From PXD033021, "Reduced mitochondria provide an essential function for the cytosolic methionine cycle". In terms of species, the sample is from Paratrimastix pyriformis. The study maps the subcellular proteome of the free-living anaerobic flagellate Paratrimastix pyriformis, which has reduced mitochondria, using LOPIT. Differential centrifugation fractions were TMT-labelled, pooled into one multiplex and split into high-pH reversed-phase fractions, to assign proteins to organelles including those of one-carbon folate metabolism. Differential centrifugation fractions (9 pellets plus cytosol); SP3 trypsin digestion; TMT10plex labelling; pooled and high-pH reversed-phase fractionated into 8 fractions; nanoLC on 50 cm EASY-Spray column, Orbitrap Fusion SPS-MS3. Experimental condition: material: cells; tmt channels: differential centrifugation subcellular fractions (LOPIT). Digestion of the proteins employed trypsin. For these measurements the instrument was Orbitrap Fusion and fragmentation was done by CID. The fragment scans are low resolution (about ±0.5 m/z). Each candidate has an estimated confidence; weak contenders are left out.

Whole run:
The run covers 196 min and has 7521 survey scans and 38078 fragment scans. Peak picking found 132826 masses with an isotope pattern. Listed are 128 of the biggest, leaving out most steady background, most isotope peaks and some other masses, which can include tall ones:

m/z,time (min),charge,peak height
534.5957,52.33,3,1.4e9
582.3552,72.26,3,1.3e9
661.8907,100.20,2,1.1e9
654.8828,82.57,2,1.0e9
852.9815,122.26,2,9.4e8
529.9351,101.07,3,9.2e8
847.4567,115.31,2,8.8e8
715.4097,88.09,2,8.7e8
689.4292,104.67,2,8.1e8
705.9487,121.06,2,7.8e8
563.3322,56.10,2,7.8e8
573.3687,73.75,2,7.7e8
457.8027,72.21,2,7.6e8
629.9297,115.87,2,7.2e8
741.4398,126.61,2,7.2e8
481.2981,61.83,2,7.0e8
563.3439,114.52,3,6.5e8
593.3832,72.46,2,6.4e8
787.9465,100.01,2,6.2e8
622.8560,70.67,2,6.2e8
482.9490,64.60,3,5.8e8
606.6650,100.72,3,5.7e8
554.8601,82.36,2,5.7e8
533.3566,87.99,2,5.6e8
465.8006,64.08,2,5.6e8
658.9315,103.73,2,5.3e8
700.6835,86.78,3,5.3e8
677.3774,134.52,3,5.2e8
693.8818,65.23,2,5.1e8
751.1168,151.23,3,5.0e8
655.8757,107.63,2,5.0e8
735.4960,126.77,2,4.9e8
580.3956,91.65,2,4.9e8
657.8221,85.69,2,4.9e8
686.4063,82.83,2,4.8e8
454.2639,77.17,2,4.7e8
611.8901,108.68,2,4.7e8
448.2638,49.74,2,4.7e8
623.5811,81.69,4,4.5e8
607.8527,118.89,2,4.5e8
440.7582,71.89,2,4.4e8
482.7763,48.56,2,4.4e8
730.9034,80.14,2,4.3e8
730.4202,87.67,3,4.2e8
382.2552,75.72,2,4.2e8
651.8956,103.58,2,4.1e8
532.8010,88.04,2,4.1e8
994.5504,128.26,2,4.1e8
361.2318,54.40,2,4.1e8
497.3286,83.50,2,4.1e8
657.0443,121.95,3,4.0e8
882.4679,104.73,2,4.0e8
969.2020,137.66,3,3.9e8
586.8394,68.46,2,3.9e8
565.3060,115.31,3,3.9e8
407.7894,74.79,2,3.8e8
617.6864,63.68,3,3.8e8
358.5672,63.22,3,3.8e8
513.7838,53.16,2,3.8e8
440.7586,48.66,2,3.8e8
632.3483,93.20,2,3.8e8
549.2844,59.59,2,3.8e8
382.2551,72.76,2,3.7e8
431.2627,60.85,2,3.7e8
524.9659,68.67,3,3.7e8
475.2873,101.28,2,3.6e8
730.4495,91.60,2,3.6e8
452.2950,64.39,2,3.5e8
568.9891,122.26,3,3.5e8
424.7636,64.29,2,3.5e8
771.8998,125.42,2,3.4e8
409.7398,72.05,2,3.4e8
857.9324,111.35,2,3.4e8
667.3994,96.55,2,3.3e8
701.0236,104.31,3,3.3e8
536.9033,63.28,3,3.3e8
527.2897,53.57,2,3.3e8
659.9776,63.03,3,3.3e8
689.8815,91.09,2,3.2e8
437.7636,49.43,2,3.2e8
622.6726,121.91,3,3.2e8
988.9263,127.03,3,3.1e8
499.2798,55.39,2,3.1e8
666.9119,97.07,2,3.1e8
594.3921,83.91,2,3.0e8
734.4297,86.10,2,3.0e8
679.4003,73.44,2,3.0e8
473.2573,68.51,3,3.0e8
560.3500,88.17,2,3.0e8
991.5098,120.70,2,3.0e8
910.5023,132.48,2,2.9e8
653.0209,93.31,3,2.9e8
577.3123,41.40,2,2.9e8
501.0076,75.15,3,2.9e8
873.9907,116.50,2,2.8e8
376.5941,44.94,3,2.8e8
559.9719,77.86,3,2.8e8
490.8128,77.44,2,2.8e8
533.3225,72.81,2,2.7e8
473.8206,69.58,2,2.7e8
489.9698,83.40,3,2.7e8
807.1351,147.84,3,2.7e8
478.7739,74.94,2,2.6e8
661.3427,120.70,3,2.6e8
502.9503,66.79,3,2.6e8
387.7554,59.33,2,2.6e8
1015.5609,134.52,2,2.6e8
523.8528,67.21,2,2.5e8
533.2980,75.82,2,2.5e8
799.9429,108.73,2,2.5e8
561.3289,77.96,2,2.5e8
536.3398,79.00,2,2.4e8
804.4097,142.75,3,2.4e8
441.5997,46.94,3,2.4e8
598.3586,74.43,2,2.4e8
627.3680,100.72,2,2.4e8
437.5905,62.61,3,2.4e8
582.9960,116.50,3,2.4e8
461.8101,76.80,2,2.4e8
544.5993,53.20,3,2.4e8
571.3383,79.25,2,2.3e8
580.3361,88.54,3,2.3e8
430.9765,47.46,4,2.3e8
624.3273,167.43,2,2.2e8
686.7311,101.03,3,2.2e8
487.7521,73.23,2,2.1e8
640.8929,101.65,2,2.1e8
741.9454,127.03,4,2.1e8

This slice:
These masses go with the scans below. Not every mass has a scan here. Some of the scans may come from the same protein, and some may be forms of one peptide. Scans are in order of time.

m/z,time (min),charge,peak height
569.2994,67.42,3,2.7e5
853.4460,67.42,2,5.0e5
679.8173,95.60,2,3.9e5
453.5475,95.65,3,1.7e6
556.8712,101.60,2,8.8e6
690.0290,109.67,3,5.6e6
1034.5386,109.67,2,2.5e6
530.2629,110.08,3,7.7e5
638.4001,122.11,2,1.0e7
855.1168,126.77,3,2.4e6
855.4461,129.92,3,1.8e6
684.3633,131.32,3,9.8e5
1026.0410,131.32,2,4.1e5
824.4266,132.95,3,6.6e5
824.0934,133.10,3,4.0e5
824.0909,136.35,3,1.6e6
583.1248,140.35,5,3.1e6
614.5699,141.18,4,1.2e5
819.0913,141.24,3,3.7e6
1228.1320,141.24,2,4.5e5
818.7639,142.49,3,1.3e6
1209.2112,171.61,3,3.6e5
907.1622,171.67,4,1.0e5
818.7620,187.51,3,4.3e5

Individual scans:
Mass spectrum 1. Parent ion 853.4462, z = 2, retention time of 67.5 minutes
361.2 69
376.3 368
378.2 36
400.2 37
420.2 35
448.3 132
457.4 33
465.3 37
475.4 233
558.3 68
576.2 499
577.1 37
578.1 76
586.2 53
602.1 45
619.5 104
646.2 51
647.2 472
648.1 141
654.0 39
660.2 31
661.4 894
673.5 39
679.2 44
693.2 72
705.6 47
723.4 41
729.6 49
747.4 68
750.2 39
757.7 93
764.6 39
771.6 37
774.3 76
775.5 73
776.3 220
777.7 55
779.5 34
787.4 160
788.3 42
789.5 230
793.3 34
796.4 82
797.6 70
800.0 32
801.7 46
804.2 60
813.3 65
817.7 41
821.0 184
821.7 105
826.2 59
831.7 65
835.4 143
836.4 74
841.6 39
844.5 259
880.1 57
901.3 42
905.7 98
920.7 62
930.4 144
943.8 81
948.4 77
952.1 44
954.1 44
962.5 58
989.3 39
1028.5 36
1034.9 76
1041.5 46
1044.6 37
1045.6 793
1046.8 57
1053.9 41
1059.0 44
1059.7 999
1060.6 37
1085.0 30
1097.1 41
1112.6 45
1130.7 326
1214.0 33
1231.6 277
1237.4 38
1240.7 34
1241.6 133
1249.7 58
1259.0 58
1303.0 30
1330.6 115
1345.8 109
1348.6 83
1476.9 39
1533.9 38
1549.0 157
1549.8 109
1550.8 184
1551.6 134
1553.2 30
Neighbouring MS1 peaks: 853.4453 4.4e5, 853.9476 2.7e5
Fragment matches: b1 at 361.2 | y1 at 376.3 | a2 at 420.2 | b2 at 448.3 | y2-H2O at 457.4 | y2 at 475.4 | b3-H2O at 558.3 | b3 at 576.2 | b3 isotope at 577.1 | a4 at 619.5 | b4 at 647.2 | b4 isotope at 648.1 | y4 at 661.4 | y5 at 776.3 | prec-H2O++ at 844.5 | y6 at 905.7 | b7 at 930.4 | y7 at 962.5 | b8-NH3 at 1028.5 | y8-H2O at 1041.5 | b8 at 1045.6 | y8 at 1059.7 | y8 isotope at 1060.6 | y9-H2O at 1112.6 | y9 at 1130.7 | b10 at 1231.6 | y10-H2O at 1240.7 | y10-NH3 at 1241.6 | b11 at 1330.6 | y11 at 1345.8
Candidate: [TMT6plex]-MSQAPGEDGEVK[TMT6plex], 99%

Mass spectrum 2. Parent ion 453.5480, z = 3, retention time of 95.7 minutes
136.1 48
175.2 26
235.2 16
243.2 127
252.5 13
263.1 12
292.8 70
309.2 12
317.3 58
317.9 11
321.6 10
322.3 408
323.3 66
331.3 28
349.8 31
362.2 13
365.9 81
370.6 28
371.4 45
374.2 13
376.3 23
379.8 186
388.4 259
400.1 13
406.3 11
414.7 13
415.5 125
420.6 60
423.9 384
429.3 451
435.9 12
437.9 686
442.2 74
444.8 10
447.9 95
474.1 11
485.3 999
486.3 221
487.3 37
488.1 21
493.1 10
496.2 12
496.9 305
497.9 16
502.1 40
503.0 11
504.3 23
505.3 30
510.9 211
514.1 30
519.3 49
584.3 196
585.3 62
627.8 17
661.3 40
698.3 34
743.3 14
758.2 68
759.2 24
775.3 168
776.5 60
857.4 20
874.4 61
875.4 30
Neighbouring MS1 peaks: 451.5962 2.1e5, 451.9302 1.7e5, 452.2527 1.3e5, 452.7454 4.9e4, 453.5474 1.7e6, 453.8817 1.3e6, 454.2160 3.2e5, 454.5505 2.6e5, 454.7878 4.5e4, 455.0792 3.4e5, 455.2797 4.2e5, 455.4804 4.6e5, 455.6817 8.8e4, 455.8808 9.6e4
Fragment matches: imm Y at 136.1 | y1 at 175.2 | y3++ at 243.2 | y4++ at 292.8 | y2 at 322.3 | b5++ at 331.3 | y5++ at 349.8 | b6++ at 388.4 | y9+++ at 415.5 | b7++ at 437.9 | prec-H2O+++ at 447.9 | y3 at 485.3 | y3 isotope at 486.3 | b4 at 514.1 | b8++ at 519.3 | y4 at 584.3 | y4 isotope at 585.3 | b5 at 661.3 | y5 at 698.3 | b6 at 775.3 | b7 at 874.4 | b7 isotope at 875.4
Candidate: DFHNFNVYFR, 99%

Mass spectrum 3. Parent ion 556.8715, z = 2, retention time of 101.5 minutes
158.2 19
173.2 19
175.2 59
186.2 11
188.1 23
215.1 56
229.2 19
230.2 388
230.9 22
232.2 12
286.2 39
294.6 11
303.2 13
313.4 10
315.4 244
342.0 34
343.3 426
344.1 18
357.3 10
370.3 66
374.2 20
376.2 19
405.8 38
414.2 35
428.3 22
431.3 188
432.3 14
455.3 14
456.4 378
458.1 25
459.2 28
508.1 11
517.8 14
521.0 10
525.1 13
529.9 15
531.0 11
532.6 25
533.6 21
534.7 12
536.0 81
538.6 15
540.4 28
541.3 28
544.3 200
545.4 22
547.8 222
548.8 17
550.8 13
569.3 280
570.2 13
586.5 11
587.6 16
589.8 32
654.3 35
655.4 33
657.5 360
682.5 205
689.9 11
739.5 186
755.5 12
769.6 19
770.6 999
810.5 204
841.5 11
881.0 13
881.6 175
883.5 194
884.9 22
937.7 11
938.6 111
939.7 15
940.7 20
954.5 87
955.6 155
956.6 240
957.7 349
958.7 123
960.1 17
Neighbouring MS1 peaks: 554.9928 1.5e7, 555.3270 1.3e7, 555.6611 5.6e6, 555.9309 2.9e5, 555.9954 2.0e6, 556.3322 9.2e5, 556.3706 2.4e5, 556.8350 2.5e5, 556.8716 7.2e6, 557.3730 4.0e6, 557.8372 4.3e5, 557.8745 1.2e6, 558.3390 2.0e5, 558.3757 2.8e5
Fragment matches: y1 at 175.2 | y2-NH3 at 215.1 | y3-NH3 at 286.2 | a1 at 315.4 | b1 at 343.3 | y4 at 374.2 | y5-NH3 at 414.2 | a2 at 428.3 | y5 at 431.3 | y5 isotope at 432.3 | b2 at 456.4 | y6 at 544.3 | y6 isotope at 545.4 | prec-H2O++ at 547.8 | b3 at 569.3 | b3 isotope at 570.2 | y7 at 657.5 | b4 at 682.5 | b5 at 739.5 | y8 at 770.6 | b6 at 810.5 | b7 at 881.6 | b8 at 938.6 | b8 isotope at 939.7
Candidate: [TMT6plex]-IIIIGAAGR, 99%

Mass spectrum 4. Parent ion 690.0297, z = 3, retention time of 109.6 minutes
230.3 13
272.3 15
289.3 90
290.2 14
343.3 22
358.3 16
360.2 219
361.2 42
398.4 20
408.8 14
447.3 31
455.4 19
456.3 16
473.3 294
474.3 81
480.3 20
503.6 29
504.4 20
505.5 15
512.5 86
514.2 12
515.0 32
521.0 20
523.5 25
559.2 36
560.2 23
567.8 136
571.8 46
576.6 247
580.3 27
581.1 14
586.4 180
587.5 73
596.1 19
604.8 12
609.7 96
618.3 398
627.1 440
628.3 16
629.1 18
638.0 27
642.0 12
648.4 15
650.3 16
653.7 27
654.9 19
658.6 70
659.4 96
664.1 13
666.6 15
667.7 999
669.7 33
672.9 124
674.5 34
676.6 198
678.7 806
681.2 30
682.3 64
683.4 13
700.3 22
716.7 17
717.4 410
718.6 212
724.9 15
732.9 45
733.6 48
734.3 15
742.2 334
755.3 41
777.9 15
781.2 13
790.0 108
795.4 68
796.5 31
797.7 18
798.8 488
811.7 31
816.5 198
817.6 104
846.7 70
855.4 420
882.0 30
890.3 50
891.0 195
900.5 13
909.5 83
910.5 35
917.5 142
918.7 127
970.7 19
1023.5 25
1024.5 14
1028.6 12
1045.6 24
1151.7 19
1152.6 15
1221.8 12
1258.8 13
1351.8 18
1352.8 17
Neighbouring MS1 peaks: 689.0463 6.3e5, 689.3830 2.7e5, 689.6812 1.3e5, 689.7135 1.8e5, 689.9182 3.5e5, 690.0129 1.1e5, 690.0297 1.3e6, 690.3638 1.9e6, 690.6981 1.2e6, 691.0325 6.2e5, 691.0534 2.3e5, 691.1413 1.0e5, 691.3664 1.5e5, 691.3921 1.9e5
Fragment matches: y2 or a1 at 289.3 | y3 at 360.2 | y3 isotope at 361.2 | y4 at 473.3 | y4 isotope at 474.3 | b7++ at 512.5 | y9++ at 523.5 | b8++ at 576.6 | y10++ at 580.3 | y5 at 586.4 | y5 isotope at 587.5 | b9-H2O++ at 618.3 | b9++ at 627.1 | b10-H2O++ at 667.7 | b10++ at 676.6 | b4 at 682.3 | b4 isotope at 683.4 | y6-NH3 at 700.3 | y6 at 717.4 | y6 isotope at 718.6 | b11-H2O++ at 732.9 | b11++ at 742.2 | b5 at 795.4 | b5 isotope at 796.5 | b12++ at 798.8 | y7 at 816.5 | y7 isotope at 817.6 | b13++ at 855.4 | b6 at 909.5 | b6 isotope at 910.5 | y8 at 917.5 | b7 at 1023.5 | b7 isotope at 1024.5 | y9 at 1045.6
Candidate: [TMT6plex]-SYSDLNNQTVMIIANR, 99%

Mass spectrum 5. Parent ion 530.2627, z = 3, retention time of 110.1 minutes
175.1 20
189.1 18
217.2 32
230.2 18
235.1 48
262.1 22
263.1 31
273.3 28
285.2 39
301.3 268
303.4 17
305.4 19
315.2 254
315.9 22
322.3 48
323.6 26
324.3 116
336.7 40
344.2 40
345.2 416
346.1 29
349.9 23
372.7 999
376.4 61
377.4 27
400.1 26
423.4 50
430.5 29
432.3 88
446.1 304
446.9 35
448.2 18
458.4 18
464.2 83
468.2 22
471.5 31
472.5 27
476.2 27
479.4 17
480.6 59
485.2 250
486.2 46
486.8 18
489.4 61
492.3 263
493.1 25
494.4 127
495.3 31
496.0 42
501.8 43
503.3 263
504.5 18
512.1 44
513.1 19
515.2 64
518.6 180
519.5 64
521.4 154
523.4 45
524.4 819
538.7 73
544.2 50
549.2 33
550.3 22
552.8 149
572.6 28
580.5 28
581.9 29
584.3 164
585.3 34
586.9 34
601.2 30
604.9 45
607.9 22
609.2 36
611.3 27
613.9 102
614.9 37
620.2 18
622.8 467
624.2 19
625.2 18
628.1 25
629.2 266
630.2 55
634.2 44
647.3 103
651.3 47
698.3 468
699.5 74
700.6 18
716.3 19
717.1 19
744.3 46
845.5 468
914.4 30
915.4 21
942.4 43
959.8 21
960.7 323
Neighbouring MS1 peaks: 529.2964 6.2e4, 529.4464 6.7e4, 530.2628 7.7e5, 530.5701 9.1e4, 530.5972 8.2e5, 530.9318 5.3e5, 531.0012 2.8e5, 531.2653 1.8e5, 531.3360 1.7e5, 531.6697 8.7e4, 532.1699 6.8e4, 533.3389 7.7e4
Against scan 2, this peptide measures about 230.14 Da heavier. The peaks in common include scan 2's y3, y4 and y5. Shifted by that mass, divided by the ion's charge: scan 2's b4 to 744.3, b5++ to 446.1, b6++ to 503.3, b7++ to 552.8.
Fragment matches: b3++ at 315.2 | b1 at 345.2 | b4++ at 372.7 | b5++ at 446.1 | a2 at 464.2 | y3-NH3 at 468.2 | y3 at 485.2 | y3 isotope at 486.2 | b2 at 492.3 | b2 isotope at 493.1 | b6-H2O++ at 494.4 | b6++ at 503.3 | prec-H2O+++ at 524.4 | b7++ at 552.8 | y4 at 584.3 | y4 isotope at 585.3 | b3-H2O at 611.3 | y9++ at 622.8 | b3 at 629.2 | b3 isotope at 630.2 | y5 at 698.3 | y5 isotope at 699.5 | b4 at 744.3 | y6 at 845.5
Candidate: [TMT6plex]-DFHN[Deamidated]FNVYFR, 99%

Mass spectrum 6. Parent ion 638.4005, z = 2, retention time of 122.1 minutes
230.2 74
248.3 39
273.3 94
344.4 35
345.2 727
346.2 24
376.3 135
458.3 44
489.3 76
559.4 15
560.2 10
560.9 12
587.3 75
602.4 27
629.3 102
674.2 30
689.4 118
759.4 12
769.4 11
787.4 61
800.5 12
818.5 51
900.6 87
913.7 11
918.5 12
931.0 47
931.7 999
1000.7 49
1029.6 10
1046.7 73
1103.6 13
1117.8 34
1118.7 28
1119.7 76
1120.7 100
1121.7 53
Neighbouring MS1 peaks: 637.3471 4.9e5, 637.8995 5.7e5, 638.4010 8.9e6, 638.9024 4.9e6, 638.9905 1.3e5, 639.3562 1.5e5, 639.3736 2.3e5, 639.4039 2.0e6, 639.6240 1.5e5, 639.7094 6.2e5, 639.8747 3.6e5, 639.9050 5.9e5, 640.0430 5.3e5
Fragment matches: b1 at 345.2 | y1 at 376.3 | b2 at 458.3 | y2 at 489.3 | b3 at 587.3 | y3 at 602.4 | prec-H2O++ at 629.3 | b4 at 674.2 | y4 at 689.4 | b5-H2O at 769.4 | b5 at 787.4 | y5-H2O at 800.5 | y5 at 818.5 | b6 at 900.6 | y6 at 931.7
Candidate: [TMT6plex]-N[Deamidated]LESLIK[TMT6plex], 99%

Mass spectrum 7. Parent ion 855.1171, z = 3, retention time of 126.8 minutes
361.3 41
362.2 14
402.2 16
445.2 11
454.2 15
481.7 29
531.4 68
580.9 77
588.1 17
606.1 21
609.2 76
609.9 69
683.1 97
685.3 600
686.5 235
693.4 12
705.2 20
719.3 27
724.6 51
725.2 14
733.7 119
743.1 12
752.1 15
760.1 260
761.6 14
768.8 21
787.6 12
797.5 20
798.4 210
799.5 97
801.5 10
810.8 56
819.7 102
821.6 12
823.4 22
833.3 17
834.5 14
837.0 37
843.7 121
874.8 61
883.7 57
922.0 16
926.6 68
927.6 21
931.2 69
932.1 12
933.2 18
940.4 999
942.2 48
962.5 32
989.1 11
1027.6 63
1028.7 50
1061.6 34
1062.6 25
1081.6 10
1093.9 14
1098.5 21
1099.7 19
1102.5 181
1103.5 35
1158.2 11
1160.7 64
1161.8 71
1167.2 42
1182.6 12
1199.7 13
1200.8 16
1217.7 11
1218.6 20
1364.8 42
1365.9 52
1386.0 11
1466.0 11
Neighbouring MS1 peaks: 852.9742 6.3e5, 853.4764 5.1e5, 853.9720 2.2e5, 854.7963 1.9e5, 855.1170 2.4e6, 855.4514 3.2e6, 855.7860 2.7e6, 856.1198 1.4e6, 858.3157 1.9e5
Fragment matches: y3 at 361.3 | y3 isotope at 362.2 | b10++ at 683.1 | y6 at 685.3 | y6 isotope at 686.5 | b11-H2O++ at 724.6 | b11++ at 733.7 | b12-H2O++ at 760.1 | y7 at 798.4 | y7 isotope at 799.5 | b13++ at 819.7 | b14++ at 883.7 | y8 at 926.6 | y8 isotope at 927.6 | b15++ at 940.4 | b6 at 962.5 | y9 at 1027.6 | y9 isotope at 1028.7 | b7 at 1061.6 | b7 isotope at 1062.6 | y10 at 1098.5 | y10 isotope at 1099.7 | b18++ at 1102.5 | b8 at 1160.7 | b10 at 1364.8
Candidate: [TMT6plex]-QSPQYEVVGFTATQIPNIEGR, 99%

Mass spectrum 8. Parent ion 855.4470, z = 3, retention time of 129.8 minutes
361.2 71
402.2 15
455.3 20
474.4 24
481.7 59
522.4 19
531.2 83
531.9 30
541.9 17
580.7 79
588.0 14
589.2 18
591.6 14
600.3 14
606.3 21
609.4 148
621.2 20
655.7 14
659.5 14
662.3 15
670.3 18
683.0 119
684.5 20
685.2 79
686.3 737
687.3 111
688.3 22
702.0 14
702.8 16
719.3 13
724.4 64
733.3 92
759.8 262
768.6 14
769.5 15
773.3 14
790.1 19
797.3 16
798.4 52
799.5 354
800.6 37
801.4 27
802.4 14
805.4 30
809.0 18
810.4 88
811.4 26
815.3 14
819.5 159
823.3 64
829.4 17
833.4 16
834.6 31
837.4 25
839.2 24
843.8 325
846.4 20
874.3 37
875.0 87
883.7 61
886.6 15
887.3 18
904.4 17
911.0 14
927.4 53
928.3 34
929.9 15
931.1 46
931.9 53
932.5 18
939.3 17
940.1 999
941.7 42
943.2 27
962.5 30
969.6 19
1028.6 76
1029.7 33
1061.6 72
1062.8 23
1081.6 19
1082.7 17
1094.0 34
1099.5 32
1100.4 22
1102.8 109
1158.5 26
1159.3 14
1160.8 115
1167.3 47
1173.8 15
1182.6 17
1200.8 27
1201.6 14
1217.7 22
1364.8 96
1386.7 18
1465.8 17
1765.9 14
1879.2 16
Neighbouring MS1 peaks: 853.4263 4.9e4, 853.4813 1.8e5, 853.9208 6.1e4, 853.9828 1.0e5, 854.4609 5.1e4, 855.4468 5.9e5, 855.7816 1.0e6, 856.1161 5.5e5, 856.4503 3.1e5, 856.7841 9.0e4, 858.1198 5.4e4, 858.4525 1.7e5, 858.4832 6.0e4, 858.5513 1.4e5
Against scan 7, this peptide measures about 0.99 Da heavier. Recurring here: scan 7's b10, b10++, b11++, b13++, b14++, b15++, b18++ and y3.
Fragment matches: y3 at 361.2 | y4 at 474.4 | b7++ at 531.2 | b9++ at 609.4 | b10++ at 683.0 | y6 at 686.3 | y6 isotope at 687.3 | b11-H2O++ at 724.4 | b11++ at 733.3 | b12-H2O++ at 759.8 | y7 at 799.5 | y7 isotope at 800.6 | b13-H2O++ at 810.4 | b13++ at 819.5 | b14++ at 883.7 | b15-H2O++ at 931.1 | b15++ at 940.1 | b6 at 962.5 | y9 at 1028.6 | y9 isotope at 1029.7 | b7 at 1061.6 | y10 at 1099.5 | y10 isotope at 1100.4 | b18++ at 1102.8 | b8 at 1160.8 | b19++ at 1167.3 | b9 at 1217.7 | b10 at 1364.8 | b11 at 1465.8 | b14 at 1765.9
Candidate: [TMT6plex]-QSPQYEVVGFTATQIPN[Deamidated]IEGR, 95%

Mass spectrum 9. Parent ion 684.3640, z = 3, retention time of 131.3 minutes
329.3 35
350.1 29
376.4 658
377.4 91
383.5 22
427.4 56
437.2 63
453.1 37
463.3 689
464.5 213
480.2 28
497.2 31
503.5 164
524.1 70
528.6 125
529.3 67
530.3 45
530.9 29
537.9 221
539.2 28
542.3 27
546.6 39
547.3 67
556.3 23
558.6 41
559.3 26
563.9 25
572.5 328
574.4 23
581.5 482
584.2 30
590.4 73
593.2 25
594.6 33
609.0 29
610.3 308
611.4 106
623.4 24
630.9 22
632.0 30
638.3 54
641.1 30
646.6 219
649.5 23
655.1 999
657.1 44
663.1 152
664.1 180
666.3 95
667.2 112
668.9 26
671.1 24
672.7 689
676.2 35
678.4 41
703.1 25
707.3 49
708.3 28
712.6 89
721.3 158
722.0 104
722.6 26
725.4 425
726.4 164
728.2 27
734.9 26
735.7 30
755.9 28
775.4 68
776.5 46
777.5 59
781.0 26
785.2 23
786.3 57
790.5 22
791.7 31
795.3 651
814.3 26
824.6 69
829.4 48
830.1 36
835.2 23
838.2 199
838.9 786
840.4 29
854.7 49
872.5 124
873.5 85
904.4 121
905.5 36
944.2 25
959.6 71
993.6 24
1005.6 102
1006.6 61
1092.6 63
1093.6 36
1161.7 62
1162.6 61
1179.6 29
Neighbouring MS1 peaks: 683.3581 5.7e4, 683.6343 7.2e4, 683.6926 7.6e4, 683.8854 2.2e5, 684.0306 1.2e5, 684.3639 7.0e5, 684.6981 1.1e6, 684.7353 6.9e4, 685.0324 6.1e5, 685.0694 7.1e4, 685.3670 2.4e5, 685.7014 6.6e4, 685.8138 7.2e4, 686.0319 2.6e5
Fragment matches: b1 at 329.3 | y1 at 376.4 | y1 isotope at 377.4 | y2 at 463.3 | y2 isotope at 464.5 | b7++ at 503.5 | b3-H2O at 529.3 | b8-H2O++ at 537.9 | b3 at 547.3 | b9-H2O++ at 581.5 | y3 at 610.3 | y3 isotope at 611.4 | b4 at 646.6 | b10-H2O++ at 655.1 | b10++ at 664.1 | b11-H2O++ at 712.6 | b11++ at 721.3 | y4 at 725.4 | y4 isotope at 726.4 | b5 at 775.4 | b12++ at 795.3 | y5 at 872.5 | y5 isotope at 873.5 | b6 at 904.4 | b6 isotope at 905.5 | y6 at 959.6 | b7 at 1005.6 | b7 isotope at 1006.6 | b8 at 1092.6 | b8 isotope at 1093.6 | b9 at 1179.6
Candidate: [TMT6plex]-VFAVEETSSFDFSK[TMT6plex], 99%

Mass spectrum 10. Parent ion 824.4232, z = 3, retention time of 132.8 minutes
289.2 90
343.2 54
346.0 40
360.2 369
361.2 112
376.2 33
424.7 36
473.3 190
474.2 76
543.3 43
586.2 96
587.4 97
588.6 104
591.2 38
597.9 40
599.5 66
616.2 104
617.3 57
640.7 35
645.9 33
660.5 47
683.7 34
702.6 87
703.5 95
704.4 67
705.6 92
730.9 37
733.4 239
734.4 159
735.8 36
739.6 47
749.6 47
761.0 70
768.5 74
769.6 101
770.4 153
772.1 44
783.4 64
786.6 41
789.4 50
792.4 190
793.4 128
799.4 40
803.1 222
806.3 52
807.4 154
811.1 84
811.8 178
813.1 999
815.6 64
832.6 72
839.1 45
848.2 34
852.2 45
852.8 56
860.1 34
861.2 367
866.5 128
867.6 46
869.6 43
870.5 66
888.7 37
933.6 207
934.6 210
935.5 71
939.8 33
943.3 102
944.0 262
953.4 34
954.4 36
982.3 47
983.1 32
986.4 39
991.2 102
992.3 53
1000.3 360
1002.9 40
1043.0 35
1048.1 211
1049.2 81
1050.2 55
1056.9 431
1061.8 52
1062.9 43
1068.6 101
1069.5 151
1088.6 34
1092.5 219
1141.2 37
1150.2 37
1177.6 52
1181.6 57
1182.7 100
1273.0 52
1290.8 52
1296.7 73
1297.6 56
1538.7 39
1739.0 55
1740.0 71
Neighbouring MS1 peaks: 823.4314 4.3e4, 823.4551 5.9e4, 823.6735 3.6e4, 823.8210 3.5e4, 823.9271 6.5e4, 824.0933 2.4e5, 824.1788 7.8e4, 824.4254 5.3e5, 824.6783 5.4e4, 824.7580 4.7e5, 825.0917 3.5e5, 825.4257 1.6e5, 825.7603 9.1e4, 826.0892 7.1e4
Against scan 4, this peptide measures about 403.18 Da heavier. Shared peaks include that scan's y3, y4 and y5. Moved by the same mass, divided by the ion's charge: that scan's b11++ to 943.3 (b14++ here), b12++ to 1000.3 (b15++ here), b13++ to 1056.9 (b16++ here).
Fragment matches: y2 at 289.2 | y3-NH3 at 343.2 | y3 at 360.2 | y3 isotope at 361.2 | y4 at 473.3 | y4 isotope at 474.2 | y5 at 586.2 | y10++ at 588.6 | b3 at 616.2 | y11++ at 645.9 | y12++ at 702.6 | b4 at 703.5 | y6 at 733.4 | b11++ at 770.4 | y7 at 832.6 | b13-H2O++ at 861.2 | b5 at 866.5 | b5 isotope at 867.6 | y8 at 933.6 | b14-H2O++ at 934.6 | b14++ at 943.3 | b6 at 953.4 | b15-H2O++ at 991.2 | b15++ at 1000.3 | b16++ at 1056.9 | b7 at 1068.6 | b17++ at 1092.5 | b8 at 1181.6 | y11 at 1290.8 | b9 at 1296.7 | b9 isotope at 1297.6 | b11 at 1538.7 | b13 at 1739.0 | b13 isotope at 1740.0
Candidate: [TMT6plex]-C[Carbamidomethyl]ILSYSDLN[Deamidated]NQTVM[Oxidation]IIANR, 75%; [TMT6plex]-C[Carbamidomethyl]ILSYSDLNN[Deamidated]QTVM[Oxidation]IIANR, 10%; [TMT6plex]-C[Carbamidomethyl]ILSYSDLNNQ[Deamidated]TVM[Oxidation]IIANR, 10%

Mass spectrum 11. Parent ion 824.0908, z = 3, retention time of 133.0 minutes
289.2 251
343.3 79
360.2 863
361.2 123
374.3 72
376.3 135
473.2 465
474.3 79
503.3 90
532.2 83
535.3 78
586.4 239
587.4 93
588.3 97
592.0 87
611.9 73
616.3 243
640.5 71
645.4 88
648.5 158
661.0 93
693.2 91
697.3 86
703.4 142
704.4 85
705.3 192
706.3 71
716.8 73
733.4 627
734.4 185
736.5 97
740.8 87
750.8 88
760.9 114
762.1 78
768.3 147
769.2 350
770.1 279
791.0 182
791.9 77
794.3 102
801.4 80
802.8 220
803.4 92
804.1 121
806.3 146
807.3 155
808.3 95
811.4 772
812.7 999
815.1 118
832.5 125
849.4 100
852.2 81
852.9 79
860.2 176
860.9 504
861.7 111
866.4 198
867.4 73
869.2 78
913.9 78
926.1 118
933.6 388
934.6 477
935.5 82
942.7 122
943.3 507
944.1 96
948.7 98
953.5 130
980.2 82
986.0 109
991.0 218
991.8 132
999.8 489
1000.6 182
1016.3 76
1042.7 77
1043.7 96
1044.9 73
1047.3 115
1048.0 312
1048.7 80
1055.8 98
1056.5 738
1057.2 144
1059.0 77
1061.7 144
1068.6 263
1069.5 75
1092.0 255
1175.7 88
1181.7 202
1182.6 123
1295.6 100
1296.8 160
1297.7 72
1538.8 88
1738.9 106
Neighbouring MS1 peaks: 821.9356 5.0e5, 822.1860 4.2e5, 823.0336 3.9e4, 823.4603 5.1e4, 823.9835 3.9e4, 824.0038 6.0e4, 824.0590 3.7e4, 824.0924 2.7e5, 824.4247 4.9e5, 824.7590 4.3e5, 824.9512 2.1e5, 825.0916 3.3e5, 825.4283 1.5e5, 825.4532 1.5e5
Compared with scan 4, the neutral mass is about 402.18 Da heavier. Recurring here: scan 4's y3, y4 and y5. Moved by the same mass, divided by the ion's charge: that scan's b11++ to 943.3 (b14++ here), b12++ to 999.8 (b15++ here), b13++ to 1056.5 (b16++ here).
Fragment matches: y2 at 289.2 | y3-NH3 at 343.3 | y3 at 360.2 | y3 isotope at 361.2 | y4 at 473.2 | y4 isotope at 474.3 | b2 at 503.3 | y5 at 586.4 | y5 isotope at 587.4 | y10++ at 588.3 | b3 at 616.3 | y11++ at 645.4 | b9++ at 648.5 | b4 at 703.4 | b4 isotope at 704.4 | b10++ at 705.3 | y6 at 733.4 | y6 isotope at 734.4 | b11++ at 769.2 | y7 at 832.5 | b5 at 866.4 | b5 isotope at 867.4 | y8 at 933.6 | b14++ at 943.3 | b6 at 953.5 | b15++ at 999.8 | b16-H2O++ at 1047.3 | b16++ at 1056.5 | y9 at 1061.7 | b7 at 1068.6 | b7 isotope at 1069.5 | b17++ at 1092.0 | y10 at 1175.7 | b8 at 1181.7 | b8 isotope at 1182.6 | b9 at 1295.6
Candidate: [TMT6plex]-C[Carbamidomethyl]ILSYSDLNNQTVM[Oxidation]IIANR, 99%

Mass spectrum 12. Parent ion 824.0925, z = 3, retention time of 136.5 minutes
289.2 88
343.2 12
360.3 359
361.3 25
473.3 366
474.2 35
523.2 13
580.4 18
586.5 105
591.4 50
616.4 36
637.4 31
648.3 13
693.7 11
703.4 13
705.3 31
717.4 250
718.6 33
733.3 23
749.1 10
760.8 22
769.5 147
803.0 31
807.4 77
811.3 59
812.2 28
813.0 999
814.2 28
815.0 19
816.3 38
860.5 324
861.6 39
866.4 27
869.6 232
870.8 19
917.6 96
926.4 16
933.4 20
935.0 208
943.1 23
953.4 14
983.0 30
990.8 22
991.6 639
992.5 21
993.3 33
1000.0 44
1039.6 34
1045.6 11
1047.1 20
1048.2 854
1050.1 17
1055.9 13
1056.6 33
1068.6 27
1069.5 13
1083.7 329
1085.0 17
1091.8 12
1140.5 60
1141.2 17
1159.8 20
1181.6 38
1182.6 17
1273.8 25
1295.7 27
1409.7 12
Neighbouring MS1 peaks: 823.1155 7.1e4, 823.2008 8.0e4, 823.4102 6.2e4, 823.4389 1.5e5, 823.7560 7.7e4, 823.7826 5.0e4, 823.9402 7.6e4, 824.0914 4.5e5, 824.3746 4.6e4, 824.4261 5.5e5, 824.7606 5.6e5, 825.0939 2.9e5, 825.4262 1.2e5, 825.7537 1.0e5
The same precursor as scan 11, but 4 min later. The peaks in common include that scan's b9, b11++, b14++, y2, y3, y4, y5 and y6.
Fragment matches: y2 at 289.2 | y3 at 360.3 | y3 isotope at 361.3 | y4 at 473.3 | y4 isotope at 474.2 | y5 at 586.5 | b3 at 616.4 | b4 at 703.4 | y6 at 733.3 | b11++ at 769.5 | y14++ at 803.0 | b13-H2O++ at 860.5 | b5 at 866.4 | b13++ at 869.6 | b14++ at 943.1 | b16-H2O++ at 1047.1 | b7 at 1068.6 | b7 isotope at 1069.5 | b8 at 1181.6 | b8 isotope at 1182.6 | b9 at 1295.7
Candidate: [TMT6plex]-C[Carbamidomethyl]ILSYSDLNNQTVM[Oxidation]IIANR, 99%

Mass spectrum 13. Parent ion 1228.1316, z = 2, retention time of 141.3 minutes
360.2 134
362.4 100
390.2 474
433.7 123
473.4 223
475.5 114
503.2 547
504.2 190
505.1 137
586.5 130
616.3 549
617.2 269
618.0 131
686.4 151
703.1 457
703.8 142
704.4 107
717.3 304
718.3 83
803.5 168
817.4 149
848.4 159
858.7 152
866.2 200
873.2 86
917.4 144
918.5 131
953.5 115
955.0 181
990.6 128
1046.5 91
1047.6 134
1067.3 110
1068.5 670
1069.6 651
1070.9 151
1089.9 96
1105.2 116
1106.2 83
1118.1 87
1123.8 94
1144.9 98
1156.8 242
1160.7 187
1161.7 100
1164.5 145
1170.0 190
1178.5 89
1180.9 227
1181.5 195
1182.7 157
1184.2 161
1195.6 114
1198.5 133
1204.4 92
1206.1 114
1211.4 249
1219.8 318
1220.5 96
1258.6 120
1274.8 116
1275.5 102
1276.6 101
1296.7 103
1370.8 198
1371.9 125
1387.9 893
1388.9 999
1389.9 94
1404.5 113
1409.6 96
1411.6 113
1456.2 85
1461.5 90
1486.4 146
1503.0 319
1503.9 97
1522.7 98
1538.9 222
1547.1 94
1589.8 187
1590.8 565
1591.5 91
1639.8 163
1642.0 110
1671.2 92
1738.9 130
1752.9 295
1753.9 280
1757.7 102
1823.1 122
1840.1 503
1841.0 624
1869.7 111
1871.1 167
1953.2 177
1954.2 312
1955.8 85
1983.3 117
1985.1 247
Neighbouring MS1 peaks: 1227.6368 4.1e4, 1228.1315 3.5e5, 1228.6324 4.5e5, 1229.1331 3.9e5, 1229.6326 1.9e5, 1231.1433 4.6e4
Relative to scan 11, the neutral mass is about 15.00 Da lighter. The peaks in common include scan 11's b3, b4, b6, b7, b8, y3, y4 and y5. Moved by the same mass: scan 11's y9 to 1046.5, y10 to 1160.7.
Fragment matches: y3 at 360.2 | a1 at 362.4 | b1 at 390.2 | y4 at 473.4 | a2 at 475.5 | b2 at 503.2 | b2 isotope at 504.2 | y5 at 586.5 | b3 at 616.3 | b3 isotope at 617.2 | b4 at 703.1 | y6 at 717.3 | y6 isotope at 718.3 | b5-H2O at 848.4 | y8 at 917.4 | b6 at 953.5 | y9 at 1046.5 | b7 at 1068.5 | y10 at 1160.7 | y10 isotope at 1161.7 | b8 at 1181.5 | b8 isotope at 1182.7 | y11 at 1274.8 | y12 at 1387.9 | b10 at 1409.6 | y13 at 1503.0 | y13 isotope at 1503.9 | b11 at 1538.9 | y14 at 1589.8 | b12 at 1639.8 | b13 at 1738.9 | y15 at 1752.9 | y15 isotope at 1753.9 | y16 at 1840.1 | y16 isotope at 1841.0 | y17 at 1953.2
Candidate: [TMT6plex]-C[Carbamidomethyl]ILSYSDLNNQ[Deamidated]TVMIIANR, 98%

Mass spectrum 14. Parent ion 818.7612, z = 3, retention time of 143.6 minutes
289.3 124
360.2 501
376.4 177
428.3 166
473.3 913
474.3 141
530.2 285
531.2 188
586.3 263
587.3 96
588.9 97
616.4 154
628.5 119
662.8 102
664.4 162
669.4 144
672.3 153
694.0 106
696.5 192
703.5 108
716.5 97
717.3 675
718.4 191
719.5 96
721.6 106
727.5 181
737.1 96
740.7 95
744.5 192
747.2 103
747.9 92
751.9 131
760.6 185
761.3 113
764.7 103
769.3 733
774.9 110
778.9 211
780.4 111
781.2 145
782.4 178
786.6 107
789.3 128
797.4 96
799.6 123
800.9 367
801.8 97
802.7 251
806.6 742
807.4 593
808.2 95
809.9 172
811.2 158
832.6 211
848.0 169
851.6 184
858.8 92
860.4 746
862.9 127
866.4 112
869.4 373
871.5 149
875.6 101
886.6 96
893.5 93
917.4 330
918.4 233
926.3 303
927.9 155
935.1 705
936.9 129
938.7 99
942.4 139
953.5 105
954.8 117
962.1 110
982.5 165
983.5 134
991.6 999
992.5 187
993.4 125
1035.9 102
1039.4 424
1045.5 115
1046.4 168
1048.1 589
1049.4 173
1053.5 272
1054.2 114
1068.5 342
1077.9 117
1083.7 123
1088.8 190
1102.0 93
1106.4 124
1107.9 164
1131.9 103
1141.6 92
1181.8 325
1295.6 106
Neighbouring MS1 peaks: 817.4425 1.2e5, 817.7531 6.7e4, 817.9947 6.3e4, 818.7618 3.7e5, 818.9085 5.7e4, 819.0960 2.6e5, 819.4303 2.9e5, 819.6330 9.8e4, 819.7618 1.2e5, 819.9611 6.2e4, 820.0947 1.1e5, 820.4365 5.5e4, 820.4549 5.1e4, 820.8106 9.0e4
Relative to scan 13, this peptide measures about 0.99 Da lighter. Recurring here: that scan's b3, b6, b7, y3, y4, y5, y6 and y8.
Fragment matches: y2 at 289.3 | y3 at 360.2 | y4 at 473.3 | y4 isotope at 474.3 | y5 at 586.3 | y5 isotope at 587.3 | b3 at 616.4 | y12++ at 694.0 | y6 at 717.3 | y6 isotope at 718.4 | b11++ at 769.3 | b13-H2O++ at 860.4 | b5 at 866.4 | b13++ at 869.4 | y8 at 917.4 | y8 isotope at 918.4 | b14++ at 935.1 | b6 at 953.5 | b15++ at 991.6 | y9 at 1045.5 | b16++ at 1048.1 | b7 at 1068.5 | b17++ at 1083.7 | b9 at 1295.6
Candidate: [TMT6plex]-C[Carbamidomethyl]ILSYSDLNNQTVMIIANR, 99%

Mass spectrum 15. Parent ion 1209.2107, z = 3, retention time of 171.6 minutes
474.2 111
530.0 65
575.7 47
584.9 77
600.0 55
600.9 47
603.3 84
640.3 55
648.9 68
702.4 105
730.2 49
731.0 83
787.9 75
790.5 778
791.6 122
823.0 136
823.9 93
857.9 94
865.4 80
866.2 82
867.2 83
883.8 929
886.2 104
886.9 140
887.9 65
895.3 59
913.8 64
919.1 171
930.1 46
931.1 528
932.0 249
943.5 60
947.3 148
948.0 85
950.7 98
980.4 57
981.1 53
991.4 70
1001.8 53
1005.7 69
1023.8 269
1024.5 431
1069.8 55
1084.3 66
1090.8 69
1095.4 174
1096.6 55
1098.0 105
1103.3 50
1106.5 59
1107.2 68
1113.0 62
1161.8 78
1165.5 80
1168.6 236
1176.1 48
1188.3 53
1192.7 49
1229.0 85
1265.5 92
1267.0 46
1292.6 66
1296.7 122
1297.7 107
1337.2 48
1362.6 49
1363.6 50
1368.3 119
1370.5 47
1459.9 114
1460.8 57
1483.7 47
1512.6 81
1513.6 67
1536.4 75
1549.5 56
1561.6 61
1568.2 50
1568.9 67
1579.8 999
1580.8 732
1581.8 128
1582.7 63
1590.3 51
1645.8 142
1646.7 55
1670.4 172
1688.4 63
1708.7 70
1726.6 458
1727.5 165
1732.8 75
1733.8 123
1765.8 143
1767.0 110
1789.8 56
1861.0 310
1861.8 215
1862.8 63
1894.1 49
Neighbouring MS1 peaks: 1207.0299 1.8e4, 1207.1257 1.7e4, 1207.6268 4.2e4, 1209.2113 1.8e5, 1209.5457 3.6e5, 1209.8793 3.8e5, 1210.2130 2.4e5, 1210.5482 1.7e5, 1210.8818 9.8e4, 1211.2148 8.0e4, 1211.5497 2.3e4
Fragment matches: y3 at 474.2 | y4 at 603.3 | y5 at 702.4 | y12++ at 790.5 | b14-H2O++ at 857.9 | b14++ at 867.2 | y13++ at 883.8 | y14++ at 919.1 | b16++ at 931.1 | y15++ at 947.3 | b17++ at 1023.8 | y8 at 1095.4 | y8 isotope at 1096.6 | b9 at 1168.6 | y21++ at 1265.5 | b10 at 1296.7 | b10 isotope at 1297.7 | b11 at 1459.9 | b11 isotope at 1460.8 | b25++ at 1512.6 | y12 at 1579.8 | y12 isotope at 1580.8 | b13 at 1645.8 | b13 isotope at 1646.7 | b28++ at 1726.6 | b14 at 1732.8 | y13 at 1765.8 | b15 at 1789.8 | b16 at 1861.0 | b16 isotope at 1861.8 | y15 at 1894.1
Candidate: [TMT6plex]-DGQFGTDFAQYDASGAWPNC[Carbamidomethyl]IDDYVEWIR, 99%

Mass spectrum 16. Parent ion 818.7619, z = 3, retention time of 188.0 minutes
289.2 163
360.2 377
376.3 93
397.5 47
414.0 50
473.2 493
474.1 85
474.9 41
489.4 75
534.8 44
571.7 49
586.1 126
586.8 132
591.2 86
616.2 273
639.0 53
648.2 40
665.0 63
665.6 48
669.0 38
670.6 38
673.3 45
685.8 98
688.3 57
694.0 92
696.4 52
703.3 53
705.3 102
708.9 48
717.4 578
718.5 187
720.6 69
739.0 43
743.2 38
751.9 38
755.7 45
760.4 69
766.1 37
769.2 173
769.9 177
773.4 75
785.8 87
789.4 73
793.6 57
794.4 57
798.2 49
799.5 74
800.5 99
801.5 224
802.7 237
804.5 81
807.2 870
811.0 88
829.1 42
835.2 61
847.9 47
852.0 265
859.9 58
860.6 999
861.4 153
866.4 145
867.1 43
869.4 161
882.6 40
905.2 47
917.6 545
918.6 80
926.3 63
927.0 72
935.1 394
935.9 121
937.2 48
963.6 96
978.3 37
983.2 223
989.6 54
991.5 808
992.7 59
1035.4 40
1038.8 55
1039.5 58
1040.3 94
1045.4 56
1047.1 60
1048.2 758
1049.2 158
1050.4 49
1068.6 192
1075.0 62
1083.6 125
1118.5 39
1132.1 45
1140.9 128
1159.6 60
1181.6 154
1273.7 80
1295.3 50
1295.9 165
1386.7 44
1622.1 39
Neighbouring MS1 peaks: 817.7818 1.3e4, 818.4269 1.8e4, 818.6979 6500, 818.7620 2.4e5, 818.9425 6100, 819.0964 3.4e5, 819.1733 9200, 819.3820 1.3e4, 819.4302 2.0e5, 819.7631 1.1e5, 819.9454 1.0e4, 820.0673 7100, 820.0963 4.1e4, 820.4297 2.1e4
The same precursor as scan 14, but 44 min later. Shared peaks include scan 14's b16++, b17++, y2, y3, y4, y6, y8 and y12++.
Fragment matches: y2 at 289.2 | y3 at 360.2 | y4 at 473.2 | y4 isotope at 474.1 | y12++ at 694.0 | b10-H2O++ at 696.4 | b4 at 703.3 | b10++ at 705.3 | y6 at 717.4 | y6 isotope at 718.5 | b11-H2O++ at 760.4 | b11++ at 769.9 | y7-NH3 at 799.5 | b12-H2O++ at 811.0 | b13-H2O++ at 860.6 | b5 at 866.4 | b13++ at 869.4 | y8 at 917.6 | y8 isotope at 918.6 | b14++ at 935.1 | b15++ at 991.5 | b16++ at 1048.2 | b7 at 1068.6 | b17++ at 1083.6 | b18++ at 1140.9 | y10 at 1159.6 | b8 at 1181.6 | y11 at 1273.7 | y12 at 1386.7
Candidate: [TMT6plex]-C[Carbamidomethyl]ILSYSDLNNQTVMIIANR, 99%

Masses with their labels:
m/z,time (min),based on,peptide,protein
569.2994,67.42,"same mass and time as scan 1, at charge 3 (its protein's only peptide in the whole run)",[TMT6plex]-MSQAPGEDGEVK[TMT6plex],Uncharacterized protein (A0ABQ8UU50) (rests on one peptide)
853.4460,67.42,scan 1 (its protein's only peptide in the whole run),[TMT6plex]-MSQAPGEDGEVK[TMT6plex],Uncharacterized protein (A0ABQ8UU50) (rests on one peptide)
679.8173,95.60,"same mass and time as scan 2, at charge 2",DFHNFNVYFR,Cobalamin synthesis protein P47K (A0ABQ8UME8)
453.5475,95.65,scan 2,DFHNFNVYFR,Cobalamin synthesis protein P47K (A0ABQ8UME8)
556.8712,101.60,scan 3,[TMT6plex]-IIIIGAAGR,Cobalamin synthesis protein P47K (A0ABQ8UME8)
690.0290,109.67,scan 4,[TMT6plex]-SYSDLNNQTVMIIANR,Cobalamin synthesis protein P47K (A0ABQ8UME8)
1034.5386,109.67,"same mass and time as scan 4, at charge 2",[TMT6plex]-SYSDLNNQTVMIIANR,Cobalamin synthesis protein P47K (A0ABQ8UME8)
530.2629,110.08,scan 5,[TMT6plex]-DFHN[Deamidated]FNVYFR,Cobalamin synthesis protein P47K (A0ABQ8UME8)
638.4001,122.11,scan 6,[TMT6plex]-N[Deamidated]LESLIK[TMT6plex],Cobalamin synthesis protein P47K (A0ABQ8UME8)
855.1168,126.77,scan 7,[TMT6plex]-QSPQYEVVGFTATQIPNIEGR,Cobalamin synthesis protein P47K (A0ABQ8UME8)
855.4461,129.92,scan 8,[TMT6plex]-QSPQYEVVGFTATQIPN[Deamidated]IEGR,Cobalamin synthesis protein P47K (A0ABQ8UME8)
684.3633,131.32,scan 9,[TMT6plex]-VFAVEETSSFDFSK[TMT6plex],Defective in cullin neddylation protein (A0ABQ8UU55)
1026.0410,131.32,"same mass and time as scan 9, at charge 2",[TMT6plex]-VFAVEETSSFDFSK[TMT6plex],Defective in cullin neddylation protein (A0ABQ8UU55)
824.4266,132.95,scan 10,[TMT6plex]-C[Carbamidomethyl]ILSYSDLN[Deamidated]NQTVM[Oxidation]IIANR (site uncertain),Cobalamin synthesis protein P47K (A0ABQ8UME8)
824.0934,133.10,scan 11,[TMT6plex]-C[Carbamidomethyl]ILSYSDLNNQTVM[Oxidation]IIANR,Cobalamin synthesis protein P47K (A0ABQ8UME8)
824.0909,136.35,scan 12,[TMT6plex]-C[Carbamidomethyl]ILSYSDLNNQTVM[Oxidation]IIANR,Cobalamin synthesis protein P47K (A0ABQ8UME8)
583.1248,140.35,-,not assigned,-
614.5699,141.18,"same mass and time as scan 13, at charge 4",[TMT6plex]-C[Carbamidomethyl]ILSYSDLNNQ[Deamidated]TVMIIANR,Cobalamin synthesis protein P47K (A0ABQ8UME8)
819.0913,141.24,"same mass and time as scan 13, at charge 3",[TMT6plex]-C[Carbamidomethyl]ILSYSDLNNQ[Deamidated]TVMIIANR,Cobalamin synthesis protein P47K (A0ABQ8UME8)
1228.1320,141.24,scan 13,[TMT6plex]-C[Carbamidomethyl]ILSYSDLNNQ[Deamidated]TVMIIANR,Cobalamin synthesis protein P47K (A0ABQ8UME8)
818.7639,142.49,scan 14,[TMT6plex]-C[Carbamidomethyl]ILSYSDLNNQTVMIIANR,Cobalamin synthesis protein P47K (A0ABQ8UME8)
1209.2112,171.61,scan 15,[TMT6plex]-DGQFGTDFAQYDASGAWPNC[Carbamidomethyl]IDDYVEWIR,Defective in cullin neddylation protein (A0ABQ8UU55)
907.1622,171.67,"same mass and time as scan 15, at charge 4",[TMT6plex]-DGQFGTDFAQYDASGAWPNC[Carbamidomethyl]IDDYVEWIR,Defective in cullin neddylation protein (A0ABQ8UU55)
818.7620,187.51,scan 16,[TMT6plex]-C[Carbamidomethyl]ILSYSDLNNQTVMIIANR,Cobalamin synthesis protein P47K (A0ABQ8UME8)

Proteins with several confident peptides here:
- Scans 2, 3, 4, 5, 6, 7, 8, 10, 11, 12, 13, 14 and 16: 6 peptides of Cobalamin synthesis protein P47K (PAPYR_6463, A0ABQ8UME8). These scans cover residues 567-606, 628-634 and 641-659 of its 1007 residues.
- Scans 9 and 15: 2 peptides of Defective in cullin neddylation protein (PAPYR_654, A0ABQ8UU55). These scans cover residues 115-128 and 304-332 of its 344 residues.